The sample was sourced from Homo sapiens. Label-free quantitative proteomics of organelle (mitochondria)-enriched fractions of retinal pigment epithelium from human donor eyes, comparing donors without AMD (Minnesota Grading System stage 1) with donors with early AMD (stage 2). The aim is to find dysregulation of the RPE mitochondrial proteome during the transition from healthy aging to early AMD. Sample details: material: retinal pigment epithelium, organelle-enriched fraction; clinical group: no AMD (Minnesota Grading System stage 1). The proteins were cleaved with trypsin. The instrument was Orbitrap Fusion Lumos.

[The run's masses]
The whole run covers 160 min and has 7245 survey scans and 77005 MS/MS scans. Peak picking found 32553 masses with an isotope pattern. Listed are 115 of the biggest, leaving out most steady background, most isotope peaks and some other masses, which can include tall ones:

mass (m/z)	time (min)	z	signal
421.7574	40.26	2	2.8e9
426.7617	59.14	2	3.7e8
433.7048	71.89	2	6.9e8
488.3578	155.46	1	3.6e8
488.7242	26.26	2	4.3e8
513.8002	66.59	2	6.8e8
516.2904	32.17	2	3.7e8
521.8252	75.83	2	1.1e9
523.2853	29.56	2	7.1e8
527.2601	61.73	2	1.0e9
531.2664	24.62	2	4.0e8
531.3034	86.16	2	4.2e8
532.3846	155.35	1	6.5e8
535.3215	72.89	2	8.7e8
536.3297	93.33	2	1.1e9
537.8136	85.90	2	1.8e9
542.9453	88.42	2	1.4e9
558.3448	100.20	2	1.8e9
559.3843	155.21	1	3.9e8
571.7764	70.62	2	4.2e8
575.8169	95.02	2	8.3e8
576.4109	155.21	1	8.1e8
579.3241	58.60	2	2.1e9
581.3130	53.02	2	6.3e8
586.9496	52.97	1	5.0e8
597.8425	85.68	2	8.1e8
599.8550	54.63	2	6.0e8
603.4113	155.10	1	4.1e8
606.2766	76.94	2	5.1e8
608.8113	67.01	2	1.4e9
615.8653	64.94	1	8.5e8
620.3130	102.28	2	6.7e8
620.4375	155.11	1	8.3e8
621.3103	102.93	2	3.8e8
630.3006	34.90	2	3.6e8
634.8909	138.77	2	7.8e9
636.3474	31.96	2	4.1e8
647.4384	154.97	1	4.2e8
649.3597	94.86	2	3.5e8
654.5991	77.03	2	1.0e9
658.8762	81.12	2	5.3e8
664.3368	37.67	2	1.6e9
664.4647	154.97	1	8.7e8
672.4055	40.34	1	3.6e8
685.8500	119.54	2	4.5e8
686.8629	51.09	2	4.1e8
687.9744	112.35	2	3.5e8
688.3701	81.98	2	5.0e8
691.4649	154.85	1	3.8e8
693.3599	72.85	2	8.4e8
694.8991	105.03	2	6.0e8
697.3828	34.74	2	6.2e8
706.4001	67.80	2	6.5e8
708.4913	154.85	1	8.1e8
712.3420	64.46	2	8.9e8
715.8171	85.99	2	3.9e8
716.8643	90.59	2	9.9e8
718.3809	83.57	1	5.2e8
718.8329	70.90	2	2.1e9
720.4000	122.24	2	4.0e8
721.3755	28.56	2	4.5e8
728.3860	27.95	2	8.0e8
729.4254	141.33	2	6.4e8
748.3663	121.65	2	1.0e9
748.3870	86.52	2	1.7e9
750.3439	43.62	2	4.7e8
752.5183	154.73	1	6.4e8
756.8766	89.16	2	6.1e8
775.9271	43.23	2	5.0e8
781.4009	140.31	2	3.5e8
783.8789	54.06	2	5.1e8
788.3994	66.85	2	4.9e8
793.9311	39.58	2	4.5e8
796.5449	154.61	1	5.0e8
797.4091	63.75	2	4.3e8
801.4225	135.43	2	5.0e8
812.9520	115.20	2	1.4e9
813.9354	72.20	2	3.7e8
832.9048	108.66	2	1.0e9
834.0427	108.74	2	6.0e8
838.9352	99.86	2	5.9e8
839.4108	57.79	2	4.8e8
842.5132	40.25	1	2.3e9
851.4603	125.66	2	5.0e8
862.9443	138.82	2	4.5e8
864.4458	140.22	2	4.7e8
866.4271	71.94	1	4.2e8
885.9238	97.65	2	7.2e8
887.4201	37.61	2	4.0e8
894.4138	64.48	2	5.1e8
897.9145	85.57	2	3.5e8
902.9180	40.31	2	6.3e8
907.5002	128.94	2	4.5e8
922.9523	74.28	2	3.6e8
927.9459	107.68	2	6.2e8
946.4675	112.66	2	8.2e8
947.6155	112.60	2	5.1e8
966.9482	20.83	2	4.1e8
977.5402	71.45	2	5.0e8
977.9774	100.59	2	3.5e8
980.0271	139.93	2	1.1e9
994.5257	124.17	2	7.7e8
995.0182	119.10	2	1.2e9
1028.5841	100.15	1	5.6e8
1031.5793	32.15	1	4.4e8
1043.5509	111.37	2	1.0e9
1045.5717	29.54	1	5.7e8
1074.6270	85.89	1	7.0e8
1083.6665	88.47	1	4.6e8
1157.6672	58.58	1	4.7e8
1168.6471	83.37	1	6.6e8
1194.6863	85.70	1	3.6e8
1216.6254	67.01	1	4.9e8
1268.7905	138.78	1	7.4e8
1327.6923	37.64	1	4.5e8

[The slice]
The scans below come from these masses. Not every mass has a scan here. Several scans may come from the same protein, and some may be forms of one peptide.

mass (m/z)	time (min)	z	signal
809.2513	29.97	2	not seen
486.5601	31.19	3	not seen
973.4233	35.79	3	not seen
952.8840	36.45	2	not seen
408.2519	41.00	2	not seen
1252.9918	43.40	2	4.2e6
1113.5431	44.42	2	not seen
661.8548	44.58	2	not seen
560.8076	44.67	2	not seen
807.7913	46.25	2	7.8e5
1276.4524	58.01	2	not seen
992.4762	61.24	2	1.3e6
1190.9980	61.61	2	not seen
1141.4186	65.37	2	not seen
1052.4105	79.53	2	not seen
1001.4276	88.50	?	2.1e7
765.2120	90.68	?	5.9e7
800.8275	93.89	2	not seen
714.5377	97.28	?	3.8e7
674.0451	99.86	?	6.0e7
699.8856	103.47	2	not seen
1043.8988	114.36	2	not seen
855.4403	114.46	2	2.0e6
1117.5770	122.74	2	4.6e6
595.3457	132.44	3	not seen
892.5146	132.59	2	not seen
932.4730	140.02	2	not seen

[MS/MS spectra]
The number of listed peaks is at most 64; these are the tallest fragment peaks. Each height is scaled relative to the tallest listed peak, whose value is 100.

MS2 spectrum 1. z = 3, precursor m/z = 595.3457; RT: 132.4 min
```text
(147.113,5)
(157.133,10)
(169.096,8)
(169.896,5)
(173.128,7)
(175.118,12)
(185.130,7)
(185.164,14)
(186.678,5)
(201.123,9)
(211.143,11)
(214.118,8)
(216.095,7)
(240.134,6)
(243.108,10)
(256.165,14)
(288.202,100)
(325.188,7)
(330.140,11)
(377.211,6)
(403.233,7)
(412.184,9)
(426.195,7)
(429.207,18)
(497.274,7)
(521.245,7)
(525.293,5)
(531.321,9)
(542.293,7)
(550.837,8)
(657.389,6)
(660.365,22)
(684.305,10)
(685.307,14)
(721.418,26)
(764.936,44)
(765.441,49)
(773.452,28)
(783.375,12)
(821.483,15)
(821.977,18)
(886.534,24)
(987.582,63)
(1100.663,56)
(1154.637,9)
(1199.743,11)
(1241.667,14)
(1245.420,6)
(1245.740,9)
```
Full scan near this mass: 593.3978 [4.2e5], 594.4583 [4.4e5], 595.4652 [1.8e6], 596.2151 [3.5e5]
Annotated peaks: 175.118: y1 +R | 288.202: y2 +I | 403.233: y3 +D | 531.321: y4 +K | 660.365: y5 +E | 773.452: y6 +I | 886.534: y7 +L | 987.582: y8 +T | 1100.663: y9 +L | 550.837: y9++ | 1199.743: y10 +V | 657.389: y11++ +N | 721.418: y13++ +GA | 764.936: y14++ +S | 821.483: y15++ +L | 256.165: b3 +AAL | 325.188: b4-H2O | 157.133: int. AL-CO | 173.128: int. LS-CO | 185.130: int. AL | 201.123: int. LS | 214.118: int. NV | 216.095: int. SGA | 243.108: int. GAN | 330.140: int. SGAN | 765.441: y14++ M+1 | 821.977: y15++ M+1
Leading candidate: AALSGANVLTLIEKDIR (99%)
Source protein: Prolow-density lipoprotein receptor-related protein 1 (LRP1, Q07954)

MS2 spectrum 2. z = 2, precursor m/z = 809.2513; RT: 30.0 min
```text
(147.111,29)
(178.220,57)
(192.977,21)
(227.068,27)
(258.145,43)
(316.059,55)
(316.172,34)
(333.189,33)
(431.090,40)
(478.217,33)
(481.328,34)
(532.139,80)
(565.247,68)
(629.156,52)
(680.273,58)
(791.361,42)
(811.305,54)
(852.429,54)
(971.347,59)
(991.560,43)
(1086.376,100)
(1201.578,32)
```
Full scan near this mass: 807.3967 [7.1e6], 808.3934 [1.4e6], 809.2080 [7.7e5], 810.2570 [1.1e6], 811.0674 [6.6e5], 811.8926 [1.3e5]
Annotated peaks: 147.111: y1 +K | 478.217: y4 +SDE | 565.247: y5 +S | 680.273: y6 +D | 811.305: y7 +M | 971.347: y8 +C[Carbamidomethyl] | 1086.376: y9 +D | 316.059: b3 +C[Pyro-carbamidomethyl]DG | 431.090: b4 +D | 532.139: b5 +T | 258.145: y2-H2O | 629.156: b6-H2O
Leading candidate: C[Pyro-carbamidomethyl]DGDTDC[Carbamidomethyl]MDSSDEK (70%)
Source protein: Prolow-density lipoprotein receptor-related protein 1 (LRP1, Q07954), if the peptide is right

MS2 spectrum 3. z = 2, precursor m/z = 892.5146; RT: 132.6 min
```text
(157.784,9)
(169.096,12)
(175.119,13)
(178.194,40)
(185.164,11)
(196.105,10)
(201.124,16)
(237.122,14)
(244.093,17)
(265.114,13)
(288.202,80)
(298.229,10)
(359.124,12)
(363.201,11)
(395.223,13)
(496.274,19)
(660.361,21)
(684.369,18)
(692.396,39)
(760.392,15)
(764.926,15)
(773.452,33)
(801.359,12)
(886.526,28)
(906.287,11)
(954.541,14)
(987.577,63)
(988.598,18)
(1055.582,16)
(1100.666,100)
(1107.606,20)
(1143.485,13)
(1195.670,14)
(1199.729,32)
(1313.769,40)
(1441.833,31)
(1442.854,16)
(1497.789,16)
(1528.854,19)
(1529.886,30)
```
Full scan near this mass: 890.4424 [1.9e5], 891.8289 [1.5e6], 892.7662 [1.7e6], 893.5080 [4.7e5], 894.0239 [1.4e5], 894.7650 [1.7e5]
The same neutral mass as scan 1, at another charge and at about the same time. Recurring here: that scan's y2, y5, y6, y7, y8, y9, y10 and y14++.
Annotated peaks: 175.119: y1 +R | 288.202: y2 +I | 660.361: y5 +EKD | 773.452: y6 +I | 886.526: y7 +L | 987.577: y8 +T | 1100.666: y9 +L | 1199.729: y10 +V | 1313.769: y11 +N | 1441.833: y13 +GA | 1528.854: y14 +S | 764.926: y14++ | 684.369: b8 | 201.124: int. LS
Leading candidate: AALSGANVLTLIEKDIR (99%)
Source protein: Prolow-density lipoprotein receptor-related protein 1 (LRP1, Q07954)

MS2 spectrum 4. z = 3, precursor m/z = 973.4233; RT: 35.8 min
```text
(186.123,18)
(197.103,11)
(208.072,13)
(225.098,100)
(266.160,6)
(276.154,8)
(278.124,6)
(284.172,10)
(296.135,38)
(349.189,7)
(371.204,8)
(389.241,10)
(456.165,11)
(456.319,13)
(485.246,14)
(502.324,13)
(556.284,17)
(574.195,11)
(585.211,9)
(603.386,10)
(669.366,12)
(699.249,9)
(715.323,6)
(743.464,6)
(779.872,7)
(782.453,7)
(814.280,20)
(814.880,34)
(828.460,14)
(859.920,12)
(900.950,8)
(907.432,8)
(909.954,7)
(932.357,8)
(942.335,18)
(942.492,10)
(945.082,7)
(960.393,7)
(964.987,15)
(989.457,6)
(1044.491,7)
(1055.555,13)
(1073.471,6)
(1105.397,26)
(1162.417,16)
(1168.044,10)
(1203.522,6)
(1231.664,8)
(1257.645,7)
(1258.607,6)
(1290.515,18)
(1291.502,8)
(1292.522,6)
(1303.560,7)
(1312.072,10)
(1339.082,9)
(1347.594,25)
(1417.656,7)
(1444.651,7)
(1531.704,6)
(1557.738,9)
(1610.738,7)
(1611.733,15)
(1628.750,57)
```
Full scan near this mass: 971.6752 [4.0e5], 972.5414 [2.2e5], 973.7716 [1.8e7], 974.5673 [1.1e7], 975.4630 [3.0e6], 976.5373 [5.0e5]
Annotated peaks: 284.172: y2 +HK | 371.204: y3 +S | 485.246: y4 +N | 556.284: y5 +A | 669.366: y6 +L | 782.453: y7 +L | 942.492: y8 +C[Carbamidomethyl] | 1055.555: y9 +I | 1417.656: y12 +C[Carbamidomethyl]SD | 1531.704: y14 +GG | 1628.750: y15 +P | 814.880: y15++ | 907.432: y17++ +GK | 1312.072: y23++ | 1347.594: y24++ +A | 225.098: b2 +SH | 296.135: b3 +A | 456.165: b4 +C[Carbamidomethyl] | 585.211: b5 +E | 699.249: b6 +N | 814.280: b7 +D | 942.335: b8 +Q | 1105.397: b9 +Y | 1162.417: b10 +G | 1290.515: b11 +K | 932.357: b17++ | 266.160: y2-H2O | 1610.738: y15-H2O | 1611.733: y15-NH3 | 1044.491: y19-NH3++ | 1303.560: y23-NH3++ | 1339.082: y24-NH3++ | 278.124: b3-H2O | 197.103: a2 | 186.123: int. GK | 349.189: int. YGK | 574.195: int. PGGC[Carbamidomethyl]SD
Leading candidate: SHAC[Carbamidomethyl]ENDQYGKPGGC[Carbamidomethyl]SDIC[Carbamidomethyl]LLANSHK (99%)
Source protein: Prolow-density lipoprotein receptor-related protein 1 (LRP1, Q07954)
Looks chimeric with: KVENEDMNKDQILLEK, 2+, precursor 973.50. Ions: 276.154: y2 | 389.241: y3 | 502.324: y4 | 715.323: b6 | 743.464: y6 | 1231.664: y10

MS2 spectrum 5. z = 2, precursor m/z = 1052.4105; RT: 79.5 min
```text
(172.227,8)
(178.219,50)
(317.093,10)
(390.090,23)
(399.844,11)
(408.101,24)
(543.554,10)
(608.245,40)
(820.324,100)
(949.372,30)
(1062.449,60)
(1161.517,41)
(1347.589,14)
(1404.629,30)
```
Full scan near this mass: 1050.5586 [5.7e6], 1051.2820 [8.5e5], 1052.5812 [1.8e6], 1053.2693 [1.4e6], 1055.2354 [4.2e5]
Annotated peaks: 608.245: y5 | 820.324: y7 +PD | 949.372: y8 +E | 1062.449: y9 +L | 1161.517: y10 +V | 1347.589: y11 +W | 1404.629: y12 +G | 408.101: b3 +C[Carbamidomethyl]SC[Carbamidomethyl] | 390.090: b3-H2O
Leading candidate: C[Carbamidomethyl]SC[Carbamidomethyl]YEGWVLEPDGESC[Carbamidomethyl]R (99%)
Source protein: Prolow-density lipoprotein receptor-related protein 1 (LRP1, Q07954)

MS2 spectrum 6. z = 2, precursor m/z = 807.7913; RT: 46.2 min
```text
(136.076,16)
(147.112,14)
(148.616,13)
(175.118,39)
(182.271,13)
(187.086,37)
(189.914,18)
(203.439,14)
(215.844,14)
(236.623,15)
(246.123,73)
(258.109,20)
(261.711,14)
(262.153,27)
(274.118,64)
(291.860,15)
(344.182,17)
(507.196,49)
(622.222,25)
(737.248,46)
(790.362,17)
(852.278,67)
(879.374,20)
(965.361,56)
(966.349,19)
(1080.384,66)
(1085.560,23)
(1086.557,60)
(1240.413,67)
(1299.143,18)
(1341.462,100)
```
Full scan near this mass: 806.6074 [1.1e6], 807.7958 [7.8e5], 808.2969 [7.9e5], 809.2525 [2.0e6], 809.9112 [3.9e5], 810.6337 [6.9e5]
Annotated peaks: 175.118: y1 +R | 507.196: y4 +C[Carbamidomethyl]GD | 622.222: y5 +D | 737.248: y6 +D | 852.278: y7 +D | 965.361: y8 +L | 1080.384: y9 +D | 1240.413: y10 +C[Carbamidomethyl] | 1341.462: y11 +T | 274.118: b2 +SW | 246.123: a2
Leading candidate: SWTC[Carbamidomethyl]DLDDDC[Carbamidomethyl]GDR (99%)
Source protein: Prolow-density lipoprotein receptor-related protein 1 (LRP1, Q07954)

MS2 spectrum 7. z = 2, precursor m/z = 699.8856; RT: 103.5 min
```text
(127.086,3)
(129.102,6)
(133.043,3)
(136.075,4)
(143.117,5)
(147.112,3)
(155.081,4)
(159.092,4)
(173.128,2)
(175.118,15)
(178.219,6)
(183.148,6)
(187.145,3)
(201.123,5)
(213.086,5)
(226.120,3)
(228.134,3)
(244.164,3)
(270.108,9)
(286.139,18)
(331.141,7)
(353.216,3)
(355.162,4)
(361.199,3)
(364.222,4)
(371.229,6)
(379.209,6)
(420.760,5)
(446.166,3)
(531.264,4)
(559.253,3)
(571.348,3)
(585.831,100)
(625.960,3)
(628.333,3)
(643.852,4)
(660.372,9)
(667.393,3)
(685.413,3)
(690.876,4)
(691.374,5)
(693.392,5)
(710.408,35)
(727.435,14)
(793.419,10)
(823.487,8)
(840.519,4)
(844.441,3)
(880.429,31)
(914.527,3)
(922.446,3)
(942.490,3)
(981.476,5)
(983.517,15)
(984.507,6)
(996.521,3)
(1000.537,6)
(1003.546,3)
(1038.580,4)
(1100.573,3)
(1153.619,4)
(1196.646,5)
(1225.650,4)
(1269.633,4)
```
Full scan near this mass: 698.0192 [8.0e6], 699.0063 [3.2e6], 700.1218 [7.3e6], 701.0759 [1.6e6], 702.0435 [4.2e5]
Annotated peaks: 175.118: y1 +R | 361.199: y2 +W | 727.435: y5 +PLR | 364.222: y5++ | 840.519: y6 +I | 420.760: y6++ | 585.831: y9++ +GLC[Carbamidomethyl] | 286.139: b3 +LDG | 559.253: b5 +LC[Carbamidomethyl] | 1038.580: b9 | 710.408: y5-NH3 | 823.487: y6-NH3 | 983.517: y7-NH3 | 1153.619: y9-NH3 | 201.123: a2 | 690.876: precursor-H2O++ | 691.374: precursor-NH3++ | 331.141: int. GLC[Carbamidomethyl] | 446.166: int. DGLC[Carbamidomethyl] | 133.043: imm. C(cam) | 159.092: imm. W
Leading candidate: LDGLC[Carbamidomethyl]IPLRWR (99%)
Source protein: Prolow-density lipoprotein receptor-related protein 1 (LRP1, Q07954)
Looks chimeric with: GPDFTPAFADFGR, 2+, precursor 699.33. Ions: 155.081: b2 | 270.108: b3 | 379.209: y3 | 880.429: y8 | 981.476: y9

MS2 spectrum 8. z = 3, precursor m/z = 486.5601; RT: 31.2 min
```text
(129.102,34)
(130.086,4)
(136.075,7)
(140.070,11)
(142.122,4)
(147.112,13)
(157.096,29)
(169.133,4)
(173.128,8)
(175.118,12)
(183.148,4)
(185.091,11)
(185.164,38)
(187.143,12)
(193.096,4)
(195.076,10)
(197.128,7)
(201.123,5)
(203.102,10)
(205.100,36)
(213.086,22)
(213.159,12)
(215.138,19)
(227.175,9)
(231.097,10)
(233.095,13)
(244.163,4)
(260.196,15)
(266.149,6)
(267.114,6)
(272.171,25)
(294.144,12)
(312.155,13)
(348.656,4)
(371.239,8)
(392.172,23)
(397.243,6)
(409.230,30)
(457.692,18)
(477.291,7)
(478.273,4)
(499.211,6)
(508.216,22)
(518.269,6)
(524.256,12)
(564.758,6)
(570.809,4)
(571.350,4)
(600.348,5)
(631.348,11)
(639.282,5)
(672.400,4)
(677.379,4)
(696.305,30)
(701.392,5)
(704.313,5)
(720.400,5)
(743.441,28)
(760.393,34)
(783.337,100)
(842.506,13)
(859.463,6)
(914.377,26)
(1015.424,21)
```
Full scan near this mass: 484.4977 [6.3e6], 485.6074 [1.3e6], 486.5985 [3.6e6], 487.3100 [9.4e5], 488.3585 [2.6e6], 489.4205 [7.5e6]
Annotated peaks: 175.118: y1 +R | 272.171: y2 +P | 409.230: y3 +H | 524.256: y4 +D | 639.282: y5 +D | 696.305: y6 +G | 348.656: y6++ | 783.337: y7 +S | 392.172: y7++ | 914.377: y8 +M | 457.692: y8++ | 1015.424: y9 +T | 508.216: y9++ | 564.758: y10++ +I | 231.097: b2 +ET | 499.211: y9-H2O++ | 213.086: b2-H2O | 312.155: b3-H2O | 203.102: a2 | 173.128: int. TV-CO | 185.164: int. VI-CO | 187.143: int. IT-CO | 197.128: int. IT-H2O | 201.123: int. TV | 205.100: int. TM-CO | 213.159: int. VI | 215.138: int. IT | 233.095: int. TM
Leading candidate: ETVITMSGDDHPR (99%)
Source protein: Prolow-density lipoprotein receptor-related protein 1 (LRP1, Q07954)

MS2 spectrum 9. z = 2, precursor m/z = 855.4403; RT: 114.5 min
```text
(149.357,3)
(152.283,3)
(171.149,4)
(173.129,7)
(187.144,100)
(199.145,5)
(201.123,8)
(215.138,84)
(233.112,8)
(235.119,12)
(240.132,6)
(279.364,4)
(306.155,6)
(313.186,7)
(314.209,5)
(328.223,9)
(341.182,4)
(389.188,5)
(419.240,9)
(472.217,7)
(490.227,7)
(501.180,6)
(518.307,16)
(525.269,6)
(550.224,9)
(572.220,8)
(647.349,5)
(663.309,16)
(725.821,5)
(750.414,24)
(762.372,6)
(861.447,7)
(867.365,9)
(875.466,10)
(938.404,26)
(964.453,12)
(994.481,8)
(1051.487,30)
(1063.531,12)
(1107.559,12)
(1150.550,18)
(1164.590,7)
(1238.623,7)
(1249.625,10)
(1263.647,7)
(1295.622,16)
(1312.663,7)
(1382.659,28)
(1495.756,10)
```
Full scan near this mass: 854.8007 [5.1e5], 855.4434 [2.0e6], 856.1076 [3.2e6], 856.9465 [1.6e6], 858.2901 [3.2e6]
Annotated peaks: 233.112: y2 +VD | 750.414: y7 | 994.481: y9 +DE | 1107.559: y10 +I | 1295.622: y12 +GM | 1382.659: y13 +S | 1495.756: y14 +I | 215.138: b2 +TL | 328.223: b3 +I | 861.447: y8-H2O | 187.144: a2 | 171.149: int. VV-CO | 173.129: int. IS-CO | 199.145: int. VV | 201.123: int. IS | 235.119: int. PH | 306.155: int. PHA | 314.209: int. LIS | 419.240: int. PHAI | 518.307: int. PHAIV
Leading candidate: TLISGMIDEPHAIVVD (99%)
Source protein: Prolow-density lipoprotein receptor-related protein 1 (LRP1, Q07954)

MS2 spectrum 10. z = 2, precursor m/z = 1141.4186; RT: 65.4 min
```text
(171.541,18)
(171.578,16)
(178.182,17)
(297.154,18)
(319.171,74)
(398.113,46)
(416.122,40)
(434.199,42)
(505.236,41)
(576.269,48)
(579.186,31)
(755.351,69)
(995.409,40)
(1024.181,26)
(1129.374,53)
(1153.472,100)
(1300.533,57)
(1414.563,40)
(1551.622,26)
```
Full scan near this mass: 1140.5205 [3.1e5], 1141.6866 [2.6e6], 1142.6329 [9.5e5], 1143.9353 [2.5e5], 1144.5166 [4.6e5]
Annotated peaks: 319.171: y3 +GSR | 434.199: y4 +D | 505.236: y5 +A | 576.269: y6 +A | 995.409: y9 +C[Carbamidomethyl]QM | 1153.472: y11 +GT | 1300.533: y12 +F | 1414.563: y13 +N | 416.122: b4 | 579.186: b5 +Y | 1129.374: b9 | 398.113: b4-H2O
Leading candidate: [Gln->pyro-Glu]-QC[Carbamidomethyl]SGYC[Carbamidomethyl]ENFGTC[Carbamidomethyl]QMAADGSR (99%)
Source protein: Prolow-density lipoprotein receptor-related protein 1 (LRP1, Q07954)

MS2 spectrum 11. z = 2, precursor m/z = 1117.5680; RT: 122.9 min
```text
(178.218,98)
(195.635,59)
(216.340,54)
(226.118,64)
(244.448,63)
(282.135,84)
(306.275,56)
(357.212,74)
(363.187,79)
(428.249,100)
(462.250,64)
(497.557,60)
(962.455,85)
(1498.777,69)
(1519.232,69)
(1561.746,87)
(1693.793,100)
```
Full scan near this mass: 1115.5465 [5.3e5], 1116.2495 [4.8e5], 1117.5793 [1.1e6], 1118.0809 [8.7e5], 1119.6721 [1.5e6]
Annotated peaks: 363.187: y3 +SEK | 462.250: y4 +V | 962.455: y8 | 1561.746: y13 | 357.212: b4 | 428.249: b5 +A | 226.118: b3-H2O
Leading candidate: ATALAIMGDKLWWADQVSEK isolated at M+1 (90%)
Source protein: Prolow-density lipoprotein receptor-related protein 1 (LRP1, Q07954)

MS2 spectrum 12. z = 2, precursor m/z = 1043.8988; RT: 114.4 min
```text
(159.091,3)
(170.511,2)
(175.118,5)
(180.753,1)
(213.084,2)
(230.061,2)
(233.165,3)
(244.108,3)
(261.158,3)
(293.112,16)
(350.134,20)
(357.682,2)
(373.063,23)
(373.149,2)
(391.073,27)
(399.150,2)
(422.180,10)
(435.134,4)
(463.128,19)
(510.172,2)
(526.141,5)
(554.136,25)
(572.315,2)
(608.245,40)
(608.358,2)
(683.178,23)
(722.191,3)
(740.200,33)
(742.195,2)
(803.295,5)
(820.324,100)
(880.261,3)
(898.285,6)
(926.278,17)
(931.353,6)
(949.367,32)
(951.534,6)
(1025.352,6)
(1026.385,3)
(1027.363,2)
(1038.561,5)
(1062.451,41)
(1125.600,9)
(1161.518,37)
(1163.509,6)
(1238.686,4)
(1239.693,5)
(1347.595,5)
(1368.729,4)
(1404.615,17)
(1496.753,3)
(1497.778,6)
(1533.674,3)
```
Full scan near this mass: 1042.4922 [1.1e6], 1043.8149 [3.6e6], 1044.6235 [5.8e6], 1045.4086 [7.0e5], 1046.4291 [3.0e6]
Compared with scan 5, the neutral mass is about 17.02 Da lighter. The peaks in common include that scan's y5, y7, y8, y9, y10, y11 and y12. Moved by the same mass: scan 5's b3 to 391.073.
Annotated peaks: 175.118: y1 +R | 422.180: y3 +SC[Carbamidomethyl] | 608.245: y5 +GE | 820.324: y7 +PD | 949.367: y8 +E | 1062.451: y9 +L | 1161.518: y10 +V | 1347.595: y11 +W | 1404.615: y12 +G | 1533.674: y13 +E | 391.073: b3 +C[Pyro-carbamidomethyl]SC[Carbamidomethyl] | 554.136: b4 +Y | 683.178: b5 +E | 740.200: b6 +G | 926.278: b7 +W | 1025.352: b8 +V | 803.295: y7-NH3 | 931.353: y8-H2O | 373.063: b3-H2O | 722.191: b6-H2O | 526.141: a4 | 898.285: a7 | 213.084: int. PD | 244.108: int. GW | 293.112: int. YE | 350.134: int. YEG | 373.149: int. EGW | 399.150: int. EPDG | 159.091: imm. W
Leading candidate: C[Pyro-carbamidomethyl]SC[Carbamidomethyl]YEGWVLEPDGESC[Carbamidomethyl]R (75%)
Source protein: Prolow-density lipoprotein receptor-related protein 1 (LRP1, Q07954), if the peptide is right

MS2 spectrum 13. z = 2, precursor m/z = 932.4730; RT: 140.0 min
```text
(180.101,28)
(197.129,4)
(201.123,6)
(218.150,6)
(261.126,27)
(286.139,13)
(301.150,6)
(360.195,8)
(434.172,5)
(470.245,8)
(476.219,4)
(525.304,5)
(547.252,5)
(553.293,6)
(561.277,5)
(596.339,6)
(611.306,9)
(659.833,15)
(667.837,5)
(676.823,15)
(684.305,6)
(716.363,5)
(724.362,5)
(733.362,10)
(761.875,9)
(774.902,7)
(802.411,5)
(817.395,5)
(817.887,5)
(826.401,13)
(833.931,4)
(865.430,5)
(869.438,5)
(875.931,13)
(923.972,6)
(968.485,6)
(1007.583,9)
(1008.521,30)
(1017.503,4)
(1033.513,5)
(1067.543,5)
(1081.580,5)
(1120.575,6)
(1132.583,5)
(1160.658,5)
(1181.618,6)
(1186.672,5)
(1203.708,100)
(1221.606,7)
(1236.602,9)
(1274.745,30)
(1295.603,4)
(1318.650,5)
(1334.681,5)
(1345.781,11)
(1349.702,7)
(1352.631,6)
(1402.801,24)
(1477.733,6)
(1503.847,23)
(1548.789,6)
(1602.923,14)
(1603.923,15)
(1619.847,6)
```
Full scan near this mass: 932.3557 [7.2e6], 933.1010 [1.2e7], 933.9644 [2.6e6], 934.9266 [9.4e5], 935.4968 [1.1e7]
Annotated peaks: 1033.513: y8 | 1132.583: y9 +V | 1477.733: b13 | 724.362: y12-NH3++
Leading candidate: LGVEM[Oxidation]GKVQVYQEPNR isolated at M+1 (60%); LPRASPMGSPHRASPM[Oxidation]R (15%)
Different peptides fit this precursor.
Source protein: Phosphoribosyl pyrophosphate synthase-associated protein 2 (PRPSAP2, O60256), if the peptide is right

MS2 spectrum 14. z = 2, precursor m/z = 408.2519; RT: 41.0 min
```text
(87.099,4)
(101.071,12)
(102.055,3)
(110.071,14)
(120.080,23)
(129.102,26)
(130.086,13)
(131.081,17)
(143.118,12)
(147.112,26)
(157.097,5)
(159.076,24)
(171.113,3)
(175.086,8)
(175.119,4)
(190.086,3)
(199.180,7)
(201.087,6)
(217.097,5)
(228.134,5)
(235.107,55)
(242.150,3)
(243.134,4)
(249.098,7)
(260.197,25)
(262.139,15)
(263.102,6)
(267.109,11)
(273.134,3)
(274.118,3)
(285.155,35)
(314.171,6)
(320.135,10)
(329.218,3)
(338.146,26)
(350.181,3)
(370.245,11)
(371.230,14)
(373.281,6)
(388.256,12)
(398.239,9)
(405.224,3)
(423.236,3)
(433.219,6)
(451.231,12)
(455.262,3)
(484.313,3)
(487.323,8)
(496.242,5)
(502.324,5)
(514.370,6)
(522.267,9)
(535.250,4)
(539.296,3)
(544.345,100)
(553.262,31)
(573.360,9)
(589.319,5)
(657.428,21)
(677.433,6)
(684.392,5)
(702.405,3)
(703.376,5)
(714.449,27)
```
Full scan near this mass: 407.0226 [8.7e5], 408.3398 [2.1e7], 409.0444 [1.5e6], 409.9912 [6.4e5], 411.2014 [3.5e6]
Annotated peaks: 147.112: y1 +K | 260.197: y2 +L | 388.256: y3 +Q | 487.323: y4 +V | 544.345: y5 +G | 657.428: y6 +I | 329.218: y6++ | 714.449: y7 +G | 159.076: b2 +TG | 129.102: y1-H2O | 130.086: y1-NH3 | 370.245: y3-H2O | 371.230: y3-NH3 | 131.081: a2 | 228.134: int. GIG | 285.155: int. GVQ | 398.239: int. IGVQ | 101.071: imm. Q
Leading candidate: TGIGVQLK (99%)
Source protein: Prolow-density lipoprotein receptor-related protein 1 (LRP1, Q07954)
Looks chimeric with: EHALAQAELLK, 3+, precursor 408.23. Ions: 267.109: b2 | 338.146: b3 | 373.281: y3 | 451.231: b4 | 502.324: y4 | 522.267: b5 | 573.360: y5

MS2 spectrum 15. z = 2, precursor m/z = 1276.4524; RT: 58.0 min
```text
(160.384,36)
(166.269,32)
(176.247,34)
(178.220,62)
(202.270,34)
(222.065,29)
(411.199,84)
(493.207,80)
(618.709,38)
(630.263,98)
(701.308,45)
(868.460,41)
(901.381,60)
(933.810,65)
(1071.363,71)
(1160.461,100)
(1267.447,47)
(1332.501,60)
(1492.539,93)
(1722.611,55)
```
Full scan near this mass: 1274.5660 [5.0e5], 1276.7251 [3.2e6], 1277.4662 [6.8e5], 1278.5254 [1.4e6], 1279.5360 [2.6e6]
Annotated peaks: 493.207: y4 | 630.263: y5 +H | 701.308: y6 +A | 901.381: y8 +EA | 1160.461: y11 +GSD | 1332.501: y13 +GD | 1492.539: y14 +C[Carbamidomethyl] | 1722.611: y16 +DD | 933.810: y18++ +GS | 1071.363: y20++ +C[Carbamidomethyl]D | 411.199: b3 +[Gln->pyro-Glu]-QWL | 1267.447: precursor-H2O++
Leading candidate: [Gln->pyro-Glu]-QWLC[Carbamidomethyl]DGSDDC[Carbamidomethyl]GDGSDEAAHC[Carbamidomethyl]EGK (90%)
Source protein: Prolow-density lipoprotein receptor-related protein 1 (LRP1, Q07954)

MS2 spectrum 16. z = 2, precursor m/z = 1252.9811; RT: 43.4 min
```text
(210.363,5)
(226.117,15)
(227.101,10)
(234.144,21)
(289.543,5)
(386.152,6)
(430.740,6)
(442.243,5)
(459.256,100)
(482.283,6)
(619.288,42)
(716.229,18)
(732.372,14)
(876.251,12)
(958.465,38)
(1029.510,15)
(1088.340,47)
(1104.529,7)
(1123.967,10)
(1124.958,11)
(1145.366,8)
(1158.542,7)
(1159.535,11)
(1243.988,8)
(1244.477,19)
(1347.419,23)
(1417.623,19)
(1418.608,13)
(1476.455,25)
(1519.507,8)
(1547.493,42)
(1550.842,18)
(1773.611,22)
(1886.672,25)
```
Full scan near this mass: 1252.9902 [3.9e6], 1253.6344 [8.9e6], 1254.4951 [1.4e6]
Annotated peaks: 234.144: y2 +SK | 459.256: y4 +PQ | 619.288: y5 +C[Carbamidomethyl] | 732.372: y6 +I | 958.465: y8 +PE | 1029.510: y9 +A | 1158.542: y10 +E | 1417.623: y13 +GSD | 1123.967: y20++ | 716.229: b6 | 876.251: b7 +C[Carbamidomethyl] | 1088.340: b9 +PD | 1145.366: b10 +G | 1347.419: b12 +SD | 1476.455: b13 +E | 1547.493: b14 +A | 1773.611: b16 +PE | 1886.672: b17 +I | 1519.507: a14 | 1243.988: precursor-H2O++ | 1244.477: precursor-NH3++ | 226.117: int. PQ | 227.101: int. PE
Leading candidate: C[Pyro-carbamidomethyl]DGERDC[Carbamidomethyl]PDGSDEAPEIC[Carbamidomethyl]PQSK (70%)
Source protein: Prolow-density lipoprotein receptor-related protein 1 (LRP1, Q07954), if the peptide is right

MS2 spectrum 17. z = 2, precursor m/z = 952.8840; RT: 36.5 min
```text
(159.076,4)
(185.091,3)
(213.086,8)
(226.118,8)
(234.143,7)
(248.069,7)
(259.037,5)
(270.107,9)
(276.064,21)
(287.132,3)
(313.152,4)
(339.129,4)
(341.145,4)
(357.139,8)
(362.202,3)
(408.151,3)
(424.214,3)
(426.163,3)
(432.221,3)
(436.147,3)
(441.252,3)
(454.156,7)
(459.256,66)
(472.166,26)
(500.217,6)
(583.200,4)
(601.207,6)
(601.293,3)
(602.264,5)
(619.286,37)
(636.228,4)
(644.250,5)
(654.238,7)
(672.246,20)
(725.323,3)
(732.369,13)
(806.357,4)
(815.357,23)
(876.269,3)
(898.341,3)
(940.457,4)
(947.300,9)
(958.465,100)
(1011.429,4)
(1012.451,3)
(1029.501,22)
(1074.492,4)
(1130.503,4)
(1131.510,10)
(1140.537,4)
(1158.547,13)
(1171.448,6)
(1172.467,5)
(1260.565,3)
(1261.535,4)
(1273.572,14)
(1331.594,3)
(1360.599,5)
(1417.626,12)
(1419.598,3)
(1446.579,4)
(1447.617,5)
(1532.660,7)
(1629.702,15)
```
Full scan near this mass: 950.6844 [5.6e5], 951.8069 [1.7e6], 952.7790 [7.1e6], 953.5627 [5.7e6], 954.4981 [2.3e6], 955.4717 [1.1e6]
Annotated peaks: 234.143: y2 +SK | 362.202: y3 +Q | 459.256: y4 +P | 619.286: y5 +C[Carbamidomethyl] | 732.369: y6 +I | 958.465: y8 +PE | 1029.501: y9 +A | 1158.547: y10 +E | 1273.572: y11 +D | 1360.599: y12 +S | 1417.626: y13 +G | 1532.660: y14 +D | 1629.702: y15 +P | 815.357: y15++ | 276.064: b2 +DC[Carbamidomethyl] | 876.269: b8 | 947.300: b9 +A | 602.264: y5-NH3 | 940.457: y8-H2O | 1140.537: y10-H2O | 806.357: y15-H2O++ | 248.069: a2 | 185.091: int. PD-CO | 213.086: int. PD | 226.118: int. PQ | 270.107: int. PDG | 313.152: int. PQS | 357.139: int. PDGS | 472.166: int. PDGSD | 500.217: int. PEIC[Carbamidomethyl] | 601.207: int. PDGSDE | 725.323: int. PEIC[Carbamidomethyl]PQ
Leading candidate: DC[Carbamidomethyl]PDGSDEAPEIC[Carbamidomethyl]PQSK (99%)
Source protein: Prolow-density lipoprotein receptor-related protein 1 (LRP1, Q07954)

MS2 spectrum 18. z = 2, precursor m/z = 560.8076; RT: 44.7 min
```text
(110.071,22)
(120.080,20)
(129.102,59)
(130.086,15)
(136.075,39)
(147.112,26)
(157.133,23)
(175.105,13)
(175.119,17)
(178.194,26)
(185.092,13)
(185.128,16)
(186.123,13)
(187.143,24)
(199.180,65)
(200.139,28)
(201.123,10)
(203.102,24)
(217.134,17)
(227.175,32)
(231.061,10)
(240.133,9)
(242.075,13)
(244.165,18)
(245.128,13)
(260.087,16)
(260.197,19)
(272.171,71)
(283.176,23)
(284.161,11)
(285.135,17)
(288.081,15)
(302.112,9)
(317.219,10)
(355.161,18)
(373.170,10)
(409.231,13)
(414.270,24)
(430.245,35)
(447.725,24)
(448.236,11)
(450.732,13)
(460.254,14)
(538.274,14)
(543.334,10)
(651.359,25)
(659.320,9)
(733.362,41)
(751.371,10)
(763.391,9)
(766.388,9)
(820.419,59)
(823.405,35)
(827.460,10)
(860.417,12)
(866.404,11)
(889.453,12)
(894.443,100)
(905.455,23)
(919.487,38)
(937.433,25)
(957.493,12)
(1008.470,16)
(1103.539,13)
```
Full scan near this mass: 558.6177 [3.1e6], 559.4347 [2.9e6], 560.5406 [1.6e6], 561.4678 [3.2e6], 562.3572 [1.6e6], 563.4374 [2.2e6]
Annotated peaks: 175.119: y1 +R | 272.171: y2 +P | 409.231: y3 +H | 538.274: y4 +E | 651.359: y5 +I | 766.388: y6 +D | 823.405: y7 +G | 894.443: y8 +A | 447.725: y8++ | 227.175: b2 +LL | 199.180: a2 | 110.071: imm. H
Leading candidate: LLAGDIEHPR (99%)
Source protein: Prolow-density lipoprotein receptor-related protein 1 (LRP1, Q07954)

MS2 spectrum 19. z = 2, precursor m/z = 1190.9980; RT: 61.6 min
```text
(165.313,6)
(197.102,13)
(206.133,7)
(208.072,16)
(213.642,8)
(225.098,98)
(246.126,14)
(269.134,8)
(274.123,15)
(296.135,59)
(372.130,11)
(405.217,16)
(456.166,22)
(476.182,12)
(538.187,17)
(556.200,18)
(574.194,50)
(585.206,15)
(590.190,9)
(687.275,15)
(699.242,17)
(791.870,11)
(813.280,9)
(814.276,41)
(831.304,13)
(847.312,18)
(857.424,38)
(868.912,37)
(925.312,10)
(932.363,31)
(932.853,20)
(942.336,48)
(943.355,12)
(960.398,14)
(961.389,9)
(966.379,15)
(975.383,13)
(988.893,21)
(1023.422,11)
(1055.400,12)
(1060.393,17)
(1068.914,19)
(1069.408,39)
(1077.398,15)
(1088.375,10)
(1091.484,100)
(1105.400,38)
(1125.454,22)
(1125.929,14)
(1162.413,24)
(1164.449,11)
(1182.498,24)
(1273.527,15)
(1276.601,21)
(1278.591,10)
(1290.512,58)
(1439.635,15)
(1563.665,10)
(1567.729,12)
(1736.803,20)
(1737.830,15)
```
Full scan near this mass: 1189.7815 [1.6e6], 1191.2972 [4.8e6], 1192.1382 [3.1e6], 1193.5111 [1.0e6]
Against scan 4, this peptide measures about 537.27 Da lighter. The peaks in common include scan 4's b5, b6, b7, b8, b9, b10, b11 and b17++. Shifted by that mass: that scan's y8 to 405.217 (y3 here), y15 to 1091.484 (y10 here).
Annotated peaks: 405.217: y3 +C[Carbamidomethyl]LL | 1091.484: y10 | 1276.601: y12 +GK | 1567.729: y14 +QY | 225.098: b2 +SH | 296.135: b3 +A | 456.166: b4 +C[Carbamidomethyl] | 585.206: b5 +E | 699.242: b6 +N | 814.276: b7 +D | 942.336: b8 +Q | 1105.400: b9 +Y | 1162.413: b10 +G | 1290.512: b11 +K | 932.363: b17++ | 988.893: b18++ +I | 1068.914: b19++ +C[Carbamidomethyl] | 1125.454: b20++ +L | 925.312: b8-NH3 | 1088.375: b9-NH3 | 1060.393: b19-NH3++ | 197.102: a2 | 1077.398: a9 | 1182.498: precursor-NH3++ | 246.126: int. IC[Carbamidomethyl]-CO | 274.123: int. IC[Carbamidomethyl] | 372.130: int. PGGC[Carbamidomethyl] | 476.182: int. C[Carbamidomethyl]SDI | 574.194: int. PGGC[Carbamidomethyl]SD | 1069.408: b19++ M+1
Leading candidate: SHAC[Carbamidomethyl]ENDQYGKPGGC[Carbamidomethyl]SDIC[Carbamidomethyl]LL (99%)
Source protein: Prolow-density lipoprotein receptor-related protein 1 (LRP1, Q07954)

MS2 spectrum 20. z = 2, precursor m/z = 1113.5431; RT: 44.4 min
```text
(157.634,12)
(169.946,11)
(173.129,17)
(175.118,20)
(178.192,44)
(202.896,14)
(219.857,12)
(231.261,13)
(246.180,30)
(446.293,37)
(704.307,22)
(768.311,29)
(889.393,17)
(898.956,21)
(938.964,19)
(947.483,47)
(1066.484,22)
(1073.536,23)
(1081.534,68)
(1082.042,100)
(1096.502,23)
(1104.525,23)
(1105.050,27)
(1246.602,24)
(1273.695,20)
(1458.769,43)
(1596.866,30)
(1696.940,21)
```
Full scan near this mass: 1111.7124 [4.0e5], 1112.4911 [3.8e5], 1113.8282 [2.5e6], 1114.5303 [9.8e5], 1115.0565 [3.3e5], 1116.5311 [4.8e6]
Annotated peaks: no assignments
Leading candidate: unidentified

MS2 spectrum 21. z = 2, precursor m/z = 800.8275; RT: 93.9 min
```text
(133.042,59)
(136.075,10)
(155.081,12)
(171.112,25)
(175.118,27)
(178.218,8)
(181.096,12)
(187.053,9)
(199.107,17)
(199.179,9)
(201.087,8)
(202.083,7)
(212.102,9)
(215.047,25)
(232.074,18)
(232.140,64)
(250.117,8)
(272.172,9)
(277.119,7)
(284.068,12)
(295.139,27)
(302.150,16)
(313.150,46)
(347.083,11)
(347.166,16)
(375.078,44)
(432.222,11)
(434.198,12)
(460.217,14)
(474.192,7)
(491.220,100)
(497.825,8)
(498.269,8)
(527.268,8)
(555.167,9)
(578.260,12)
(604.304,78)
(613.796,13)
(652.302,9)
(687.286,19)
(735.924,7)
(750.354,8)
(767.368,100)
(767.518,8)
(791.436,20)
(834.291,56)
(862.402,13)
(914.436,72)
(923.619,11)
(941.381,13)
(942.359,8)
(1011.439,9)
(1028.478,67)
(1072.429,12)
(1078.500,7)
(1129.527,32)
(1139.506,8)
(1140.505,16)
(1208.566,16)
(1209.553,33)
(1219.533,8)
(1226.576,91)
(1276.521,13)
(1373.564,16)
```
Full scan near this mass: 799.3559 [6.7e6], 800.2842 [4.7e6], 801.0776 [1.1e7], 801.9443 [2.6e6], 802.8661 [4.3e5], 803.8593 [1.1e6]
Annotated peaks: 175.118: y1 +R | 232.140: y2 +G | 347.166: y3 +D | 434.198: y4 +S | 491.220: y5 +G | 604.304: y6 +L | 767.368: y7 +Y | 914.436: y8 +F | 1028.478: y9 +N | 1129.527: y10 +T | 1226.576: y11 +P | 613.796: y11++ | 215.047: b2 +C[Pyro-carbamidomethyl]A | 375.078: b3 +C[Carbamidomethyl] | 834.291: b7 | 474.192: y5-NH3 | 1208.566: y11-H2O | 1209.553: y11-NH3 | 555.167: b5-H2O | 187.053: a2 | 347.083: a3 | 171.112: int. LG | 181.096: int. PT-H2O | 199.107: int. PT | 232.074: int. AC[Carbamidomethyl] | 295.139: int. PTN-H2O | 313.150: int. PTN | 460.217: int. PTNF | 133.042: imm. C(cam) | 136.075: imm. Y
Leading candidate: C[Pyro-carbamidomethyl]AC[Carbamidomethyl]PTNFYLGSDGR (75%)
Source protein: Prolow-density lipoprotein receptor-related protein 1 (LRP1, Q07954), if the peptide is right

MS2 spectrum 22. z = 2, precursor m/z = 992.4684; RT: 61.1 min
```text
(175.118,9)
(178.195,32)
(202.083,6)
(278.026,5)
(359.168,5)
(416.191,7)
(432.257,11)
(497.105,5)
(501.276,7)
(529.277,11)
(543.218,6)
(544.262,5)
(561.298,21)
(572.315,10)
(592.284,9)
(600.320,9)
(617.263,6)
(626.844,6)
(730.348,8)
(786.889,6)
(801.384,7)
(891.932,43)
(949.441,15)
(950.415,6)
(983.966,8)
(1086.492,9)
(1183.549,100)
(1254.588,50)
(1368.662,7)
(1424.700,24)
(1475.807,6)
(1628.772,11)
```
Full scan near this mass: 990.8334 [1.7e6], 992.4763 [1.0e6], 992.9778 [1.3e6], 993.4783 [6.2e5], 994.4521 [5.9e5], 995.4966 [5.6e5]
Annotated peaks: 175.118: y1 +R | 432.257: y4 +GTV | 561.298: y5 +E | 949.441: y8 +C[Carbamidomethyl]LD | 1086.492: y9 +H | 1183.549: y10 +P | 592.284: y10++ | 1254.588: y11 +A | 1424.700: y13 +GI | 1628.772: y15 +GF | 891.932: y17++ +PG | 202.083: b2 +SN | 617.263: b7 | 730.348: b8 +I | 801.384: b9 +A | 543.218: b6-NH3 | 983.966: precursor-NH3++ | 359.168: int. PGGF | 416.191: int. PGGFG | 529.277: int. PGGFGI
Leading candidate: SNPGGFGIAPHC[Carbamidomethyl]LDEGTVR (99%)
Source protein: Centromere protein V (CENPV, Q7Z7K6)

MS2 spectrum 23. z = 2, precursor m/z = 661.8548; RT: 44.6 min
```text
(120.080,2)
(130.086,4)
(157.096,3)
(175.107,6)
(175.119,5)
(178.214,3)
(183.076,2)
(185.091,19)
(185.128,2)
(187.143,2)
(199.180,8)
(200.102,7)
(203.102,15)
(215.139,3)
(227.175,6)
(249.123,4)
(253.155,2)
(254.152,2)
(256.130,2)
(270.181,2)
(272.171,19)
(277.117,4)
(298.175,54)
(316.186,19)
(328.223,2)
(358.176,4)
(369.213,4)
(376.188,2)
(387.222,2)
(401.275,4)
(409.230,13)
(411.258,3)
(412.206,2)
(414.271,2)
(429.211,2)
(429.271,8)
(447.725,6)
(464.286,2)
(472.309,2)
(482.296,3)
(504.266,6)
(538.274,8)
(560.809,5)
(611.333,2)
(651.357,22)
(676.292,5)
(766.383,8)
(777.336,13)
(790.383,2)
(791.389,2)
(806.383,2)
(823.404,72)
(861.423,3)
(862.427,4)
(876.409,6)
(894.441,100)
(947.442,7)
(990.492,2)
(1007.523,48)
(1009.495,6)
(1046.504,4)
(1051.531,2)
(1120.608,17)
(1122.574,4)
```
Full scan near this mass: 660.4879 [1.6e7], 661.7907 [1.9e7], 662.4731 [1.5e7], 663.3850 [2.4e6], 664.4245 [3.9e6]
Compared with scan 18, the neutral mass is about 202.09 Da heavier. Recurring here: scan 18's y2, y3, y4, y5, y6, y7, y8 and y8++. Moved by the same mass: scan 18's b2 to 429.271 (b4 here).
Annotated peaks: 175.119: y1 +R | 272.171: y2 +P | 409.230: y3 +H | 538.274: y4 +E | 651.357: y5 +I | 766.383: y6 +D | 823.404: y7 +G | 412.206: y7++ | 894.441: y8 +A | 447.725: y8++ | 1007.523: y9 +L | 504.266: y9++ | 1120.608: y10 +L | 560.809: y10++ | 611.333: y11++ +T | 203.102: b2 +TT | 316.186: b3 +L | 429.271: b4 +L | 1051.531: b10 | 806.383: y7-NH3 | 990.492: y9-NH3 | 185.091: b2-H2O | 298.175: b3-H2O | 411.258: b4-H2O | 482.296: b5-H2O | 175.107: a2 | 401.275: a4 | 185.128: int. LA | 187.143: int. TL-CO | 199.180: int. LL-CO | 215.139: int. TL | 227.175: int. LL | 328.223: int. TLL
Leading candidate: TTLLAGDIEHPR (99%)
Source protein: Prolow-density lipoprotein receptor-related protein 1 (LRP1, Q07954)

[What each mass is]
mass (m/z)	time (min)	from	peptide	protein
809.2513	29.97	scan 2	C[Pyro-carbamidomethyl]DGDTDC[Carbamidomethyl]MDSSDEK (uncertain)	LRP1, if the peptide is right
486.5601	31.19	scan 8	ETVITMSGDDHPR	LRP1
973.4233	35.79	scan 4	SHAC[Carbamidomethyl]ENDQYGKPGGC[Carbamidomethyl]SDIC[Carbamidomethyl]LLANSHK	LRP1
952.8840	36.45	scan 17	DC[Carbamidomethyl]PDGSDEAPEIC[Carbamidomethyl]PQSK	LRP1
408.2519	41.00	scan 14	TGIGVQLK	LRP1
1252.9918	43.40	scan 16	C[Pyro-carbamidomethyl]DGERDC[Carbamidomethyl]PDGSDEAPEIC[Carbamidomethyl]PQSK (uncertain)	LRP1, if the peptide is right
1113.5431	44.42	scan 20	unassigned	-
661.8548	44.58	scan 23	TTLLAGDIEHPR	LRP1
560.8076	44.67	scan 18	LLAGDIEHPR	LRP1
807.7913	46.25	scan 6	SWTC[Carbamidomethyl]DLDDDC[Carbamidomethyl]GDR	LRP1
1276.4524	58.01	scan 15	[Gln->pyro-Glu]-QWLC[Carbamidomethyl]DGSDDC[Carbamidomethyl]GDGSDEAAHC[Carbamidomethyl]EGK	LRP1
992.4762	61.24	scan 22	SNPGGFGIAPHC[Carbamidomethyl]LDEGTVR	CENPV
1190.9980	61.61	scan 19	SHAC[Carbamidomethyl]ENDQYGKPGGC[Carbamidomethyl]SDIC[Carbamidomethyl]LL	LRP1
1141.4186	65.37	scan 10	[Gln->pyro-Glu]-QC[Carbamidomethyl]SGYC[Carbamidomethyl]ENFGTC[Carbamidomethyl]QMAADGSR	LRP1
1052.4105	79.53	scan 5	C[Carbamidomethyl]SC[Carbamidomethyl]YEGWVLEPDGESC[Carbamidomethyl]R	LRP1
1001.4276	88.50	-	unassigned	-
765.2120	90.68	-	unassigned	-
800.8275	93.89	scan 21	C[Pyro-carbamidomethyl]AC[Carbamidomethyl]PTNFYLGSDGR (uncertain)	LRP1, if the peptide is right
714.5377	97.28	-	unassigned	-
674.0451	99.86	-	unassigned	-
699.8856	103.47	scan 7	LDGLC[Carbamidomethyl]IPLRWR	LRP1
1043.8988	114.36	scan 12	C[Pyro-carbamidomethyl]SC[Carbamidomethyl]YEGWVLEPDGESC[Carbamidomethyl]R (uncertain)	LRP1, if the peptide is right
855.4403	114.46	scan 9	TLISGMIDEPHAIVVD	LRP1
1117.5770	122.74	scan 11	ATALAIMGDKLWWADQVSEK isolated at M+1	LRP1
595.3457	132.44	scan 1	AALSGANVLTLIEKDIR	LRP1
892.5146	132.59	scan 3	AALSGANVLTLIEKDIR	LRP1
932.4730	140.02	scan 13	LGVEM[Oxidation]GKVQVYQEPNR isolated at M+1 (uncertain)	PRPSAP2, if the peptide is right

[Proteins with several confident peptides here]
- Scans 1, 3, 4, 5, 6, 7, 8, 9, 10, 11, 14, 15, 17, 18, 19 and 23: 15 peptides of Prolow-density lipoprotein receptor-related protein 1 (LRP1, Q07954). These scans cover residues 52-68, 475-500, 952-964, 1071-1081, 1246-1262, 1379-1390, 1789-1808, 2136-2143, 2323-2335, 2361-2377, 2750-2772, 3994-4009 and 4307-4326 of its 4544 residues. Scans 2, 12, 16 and 21 may belong here too.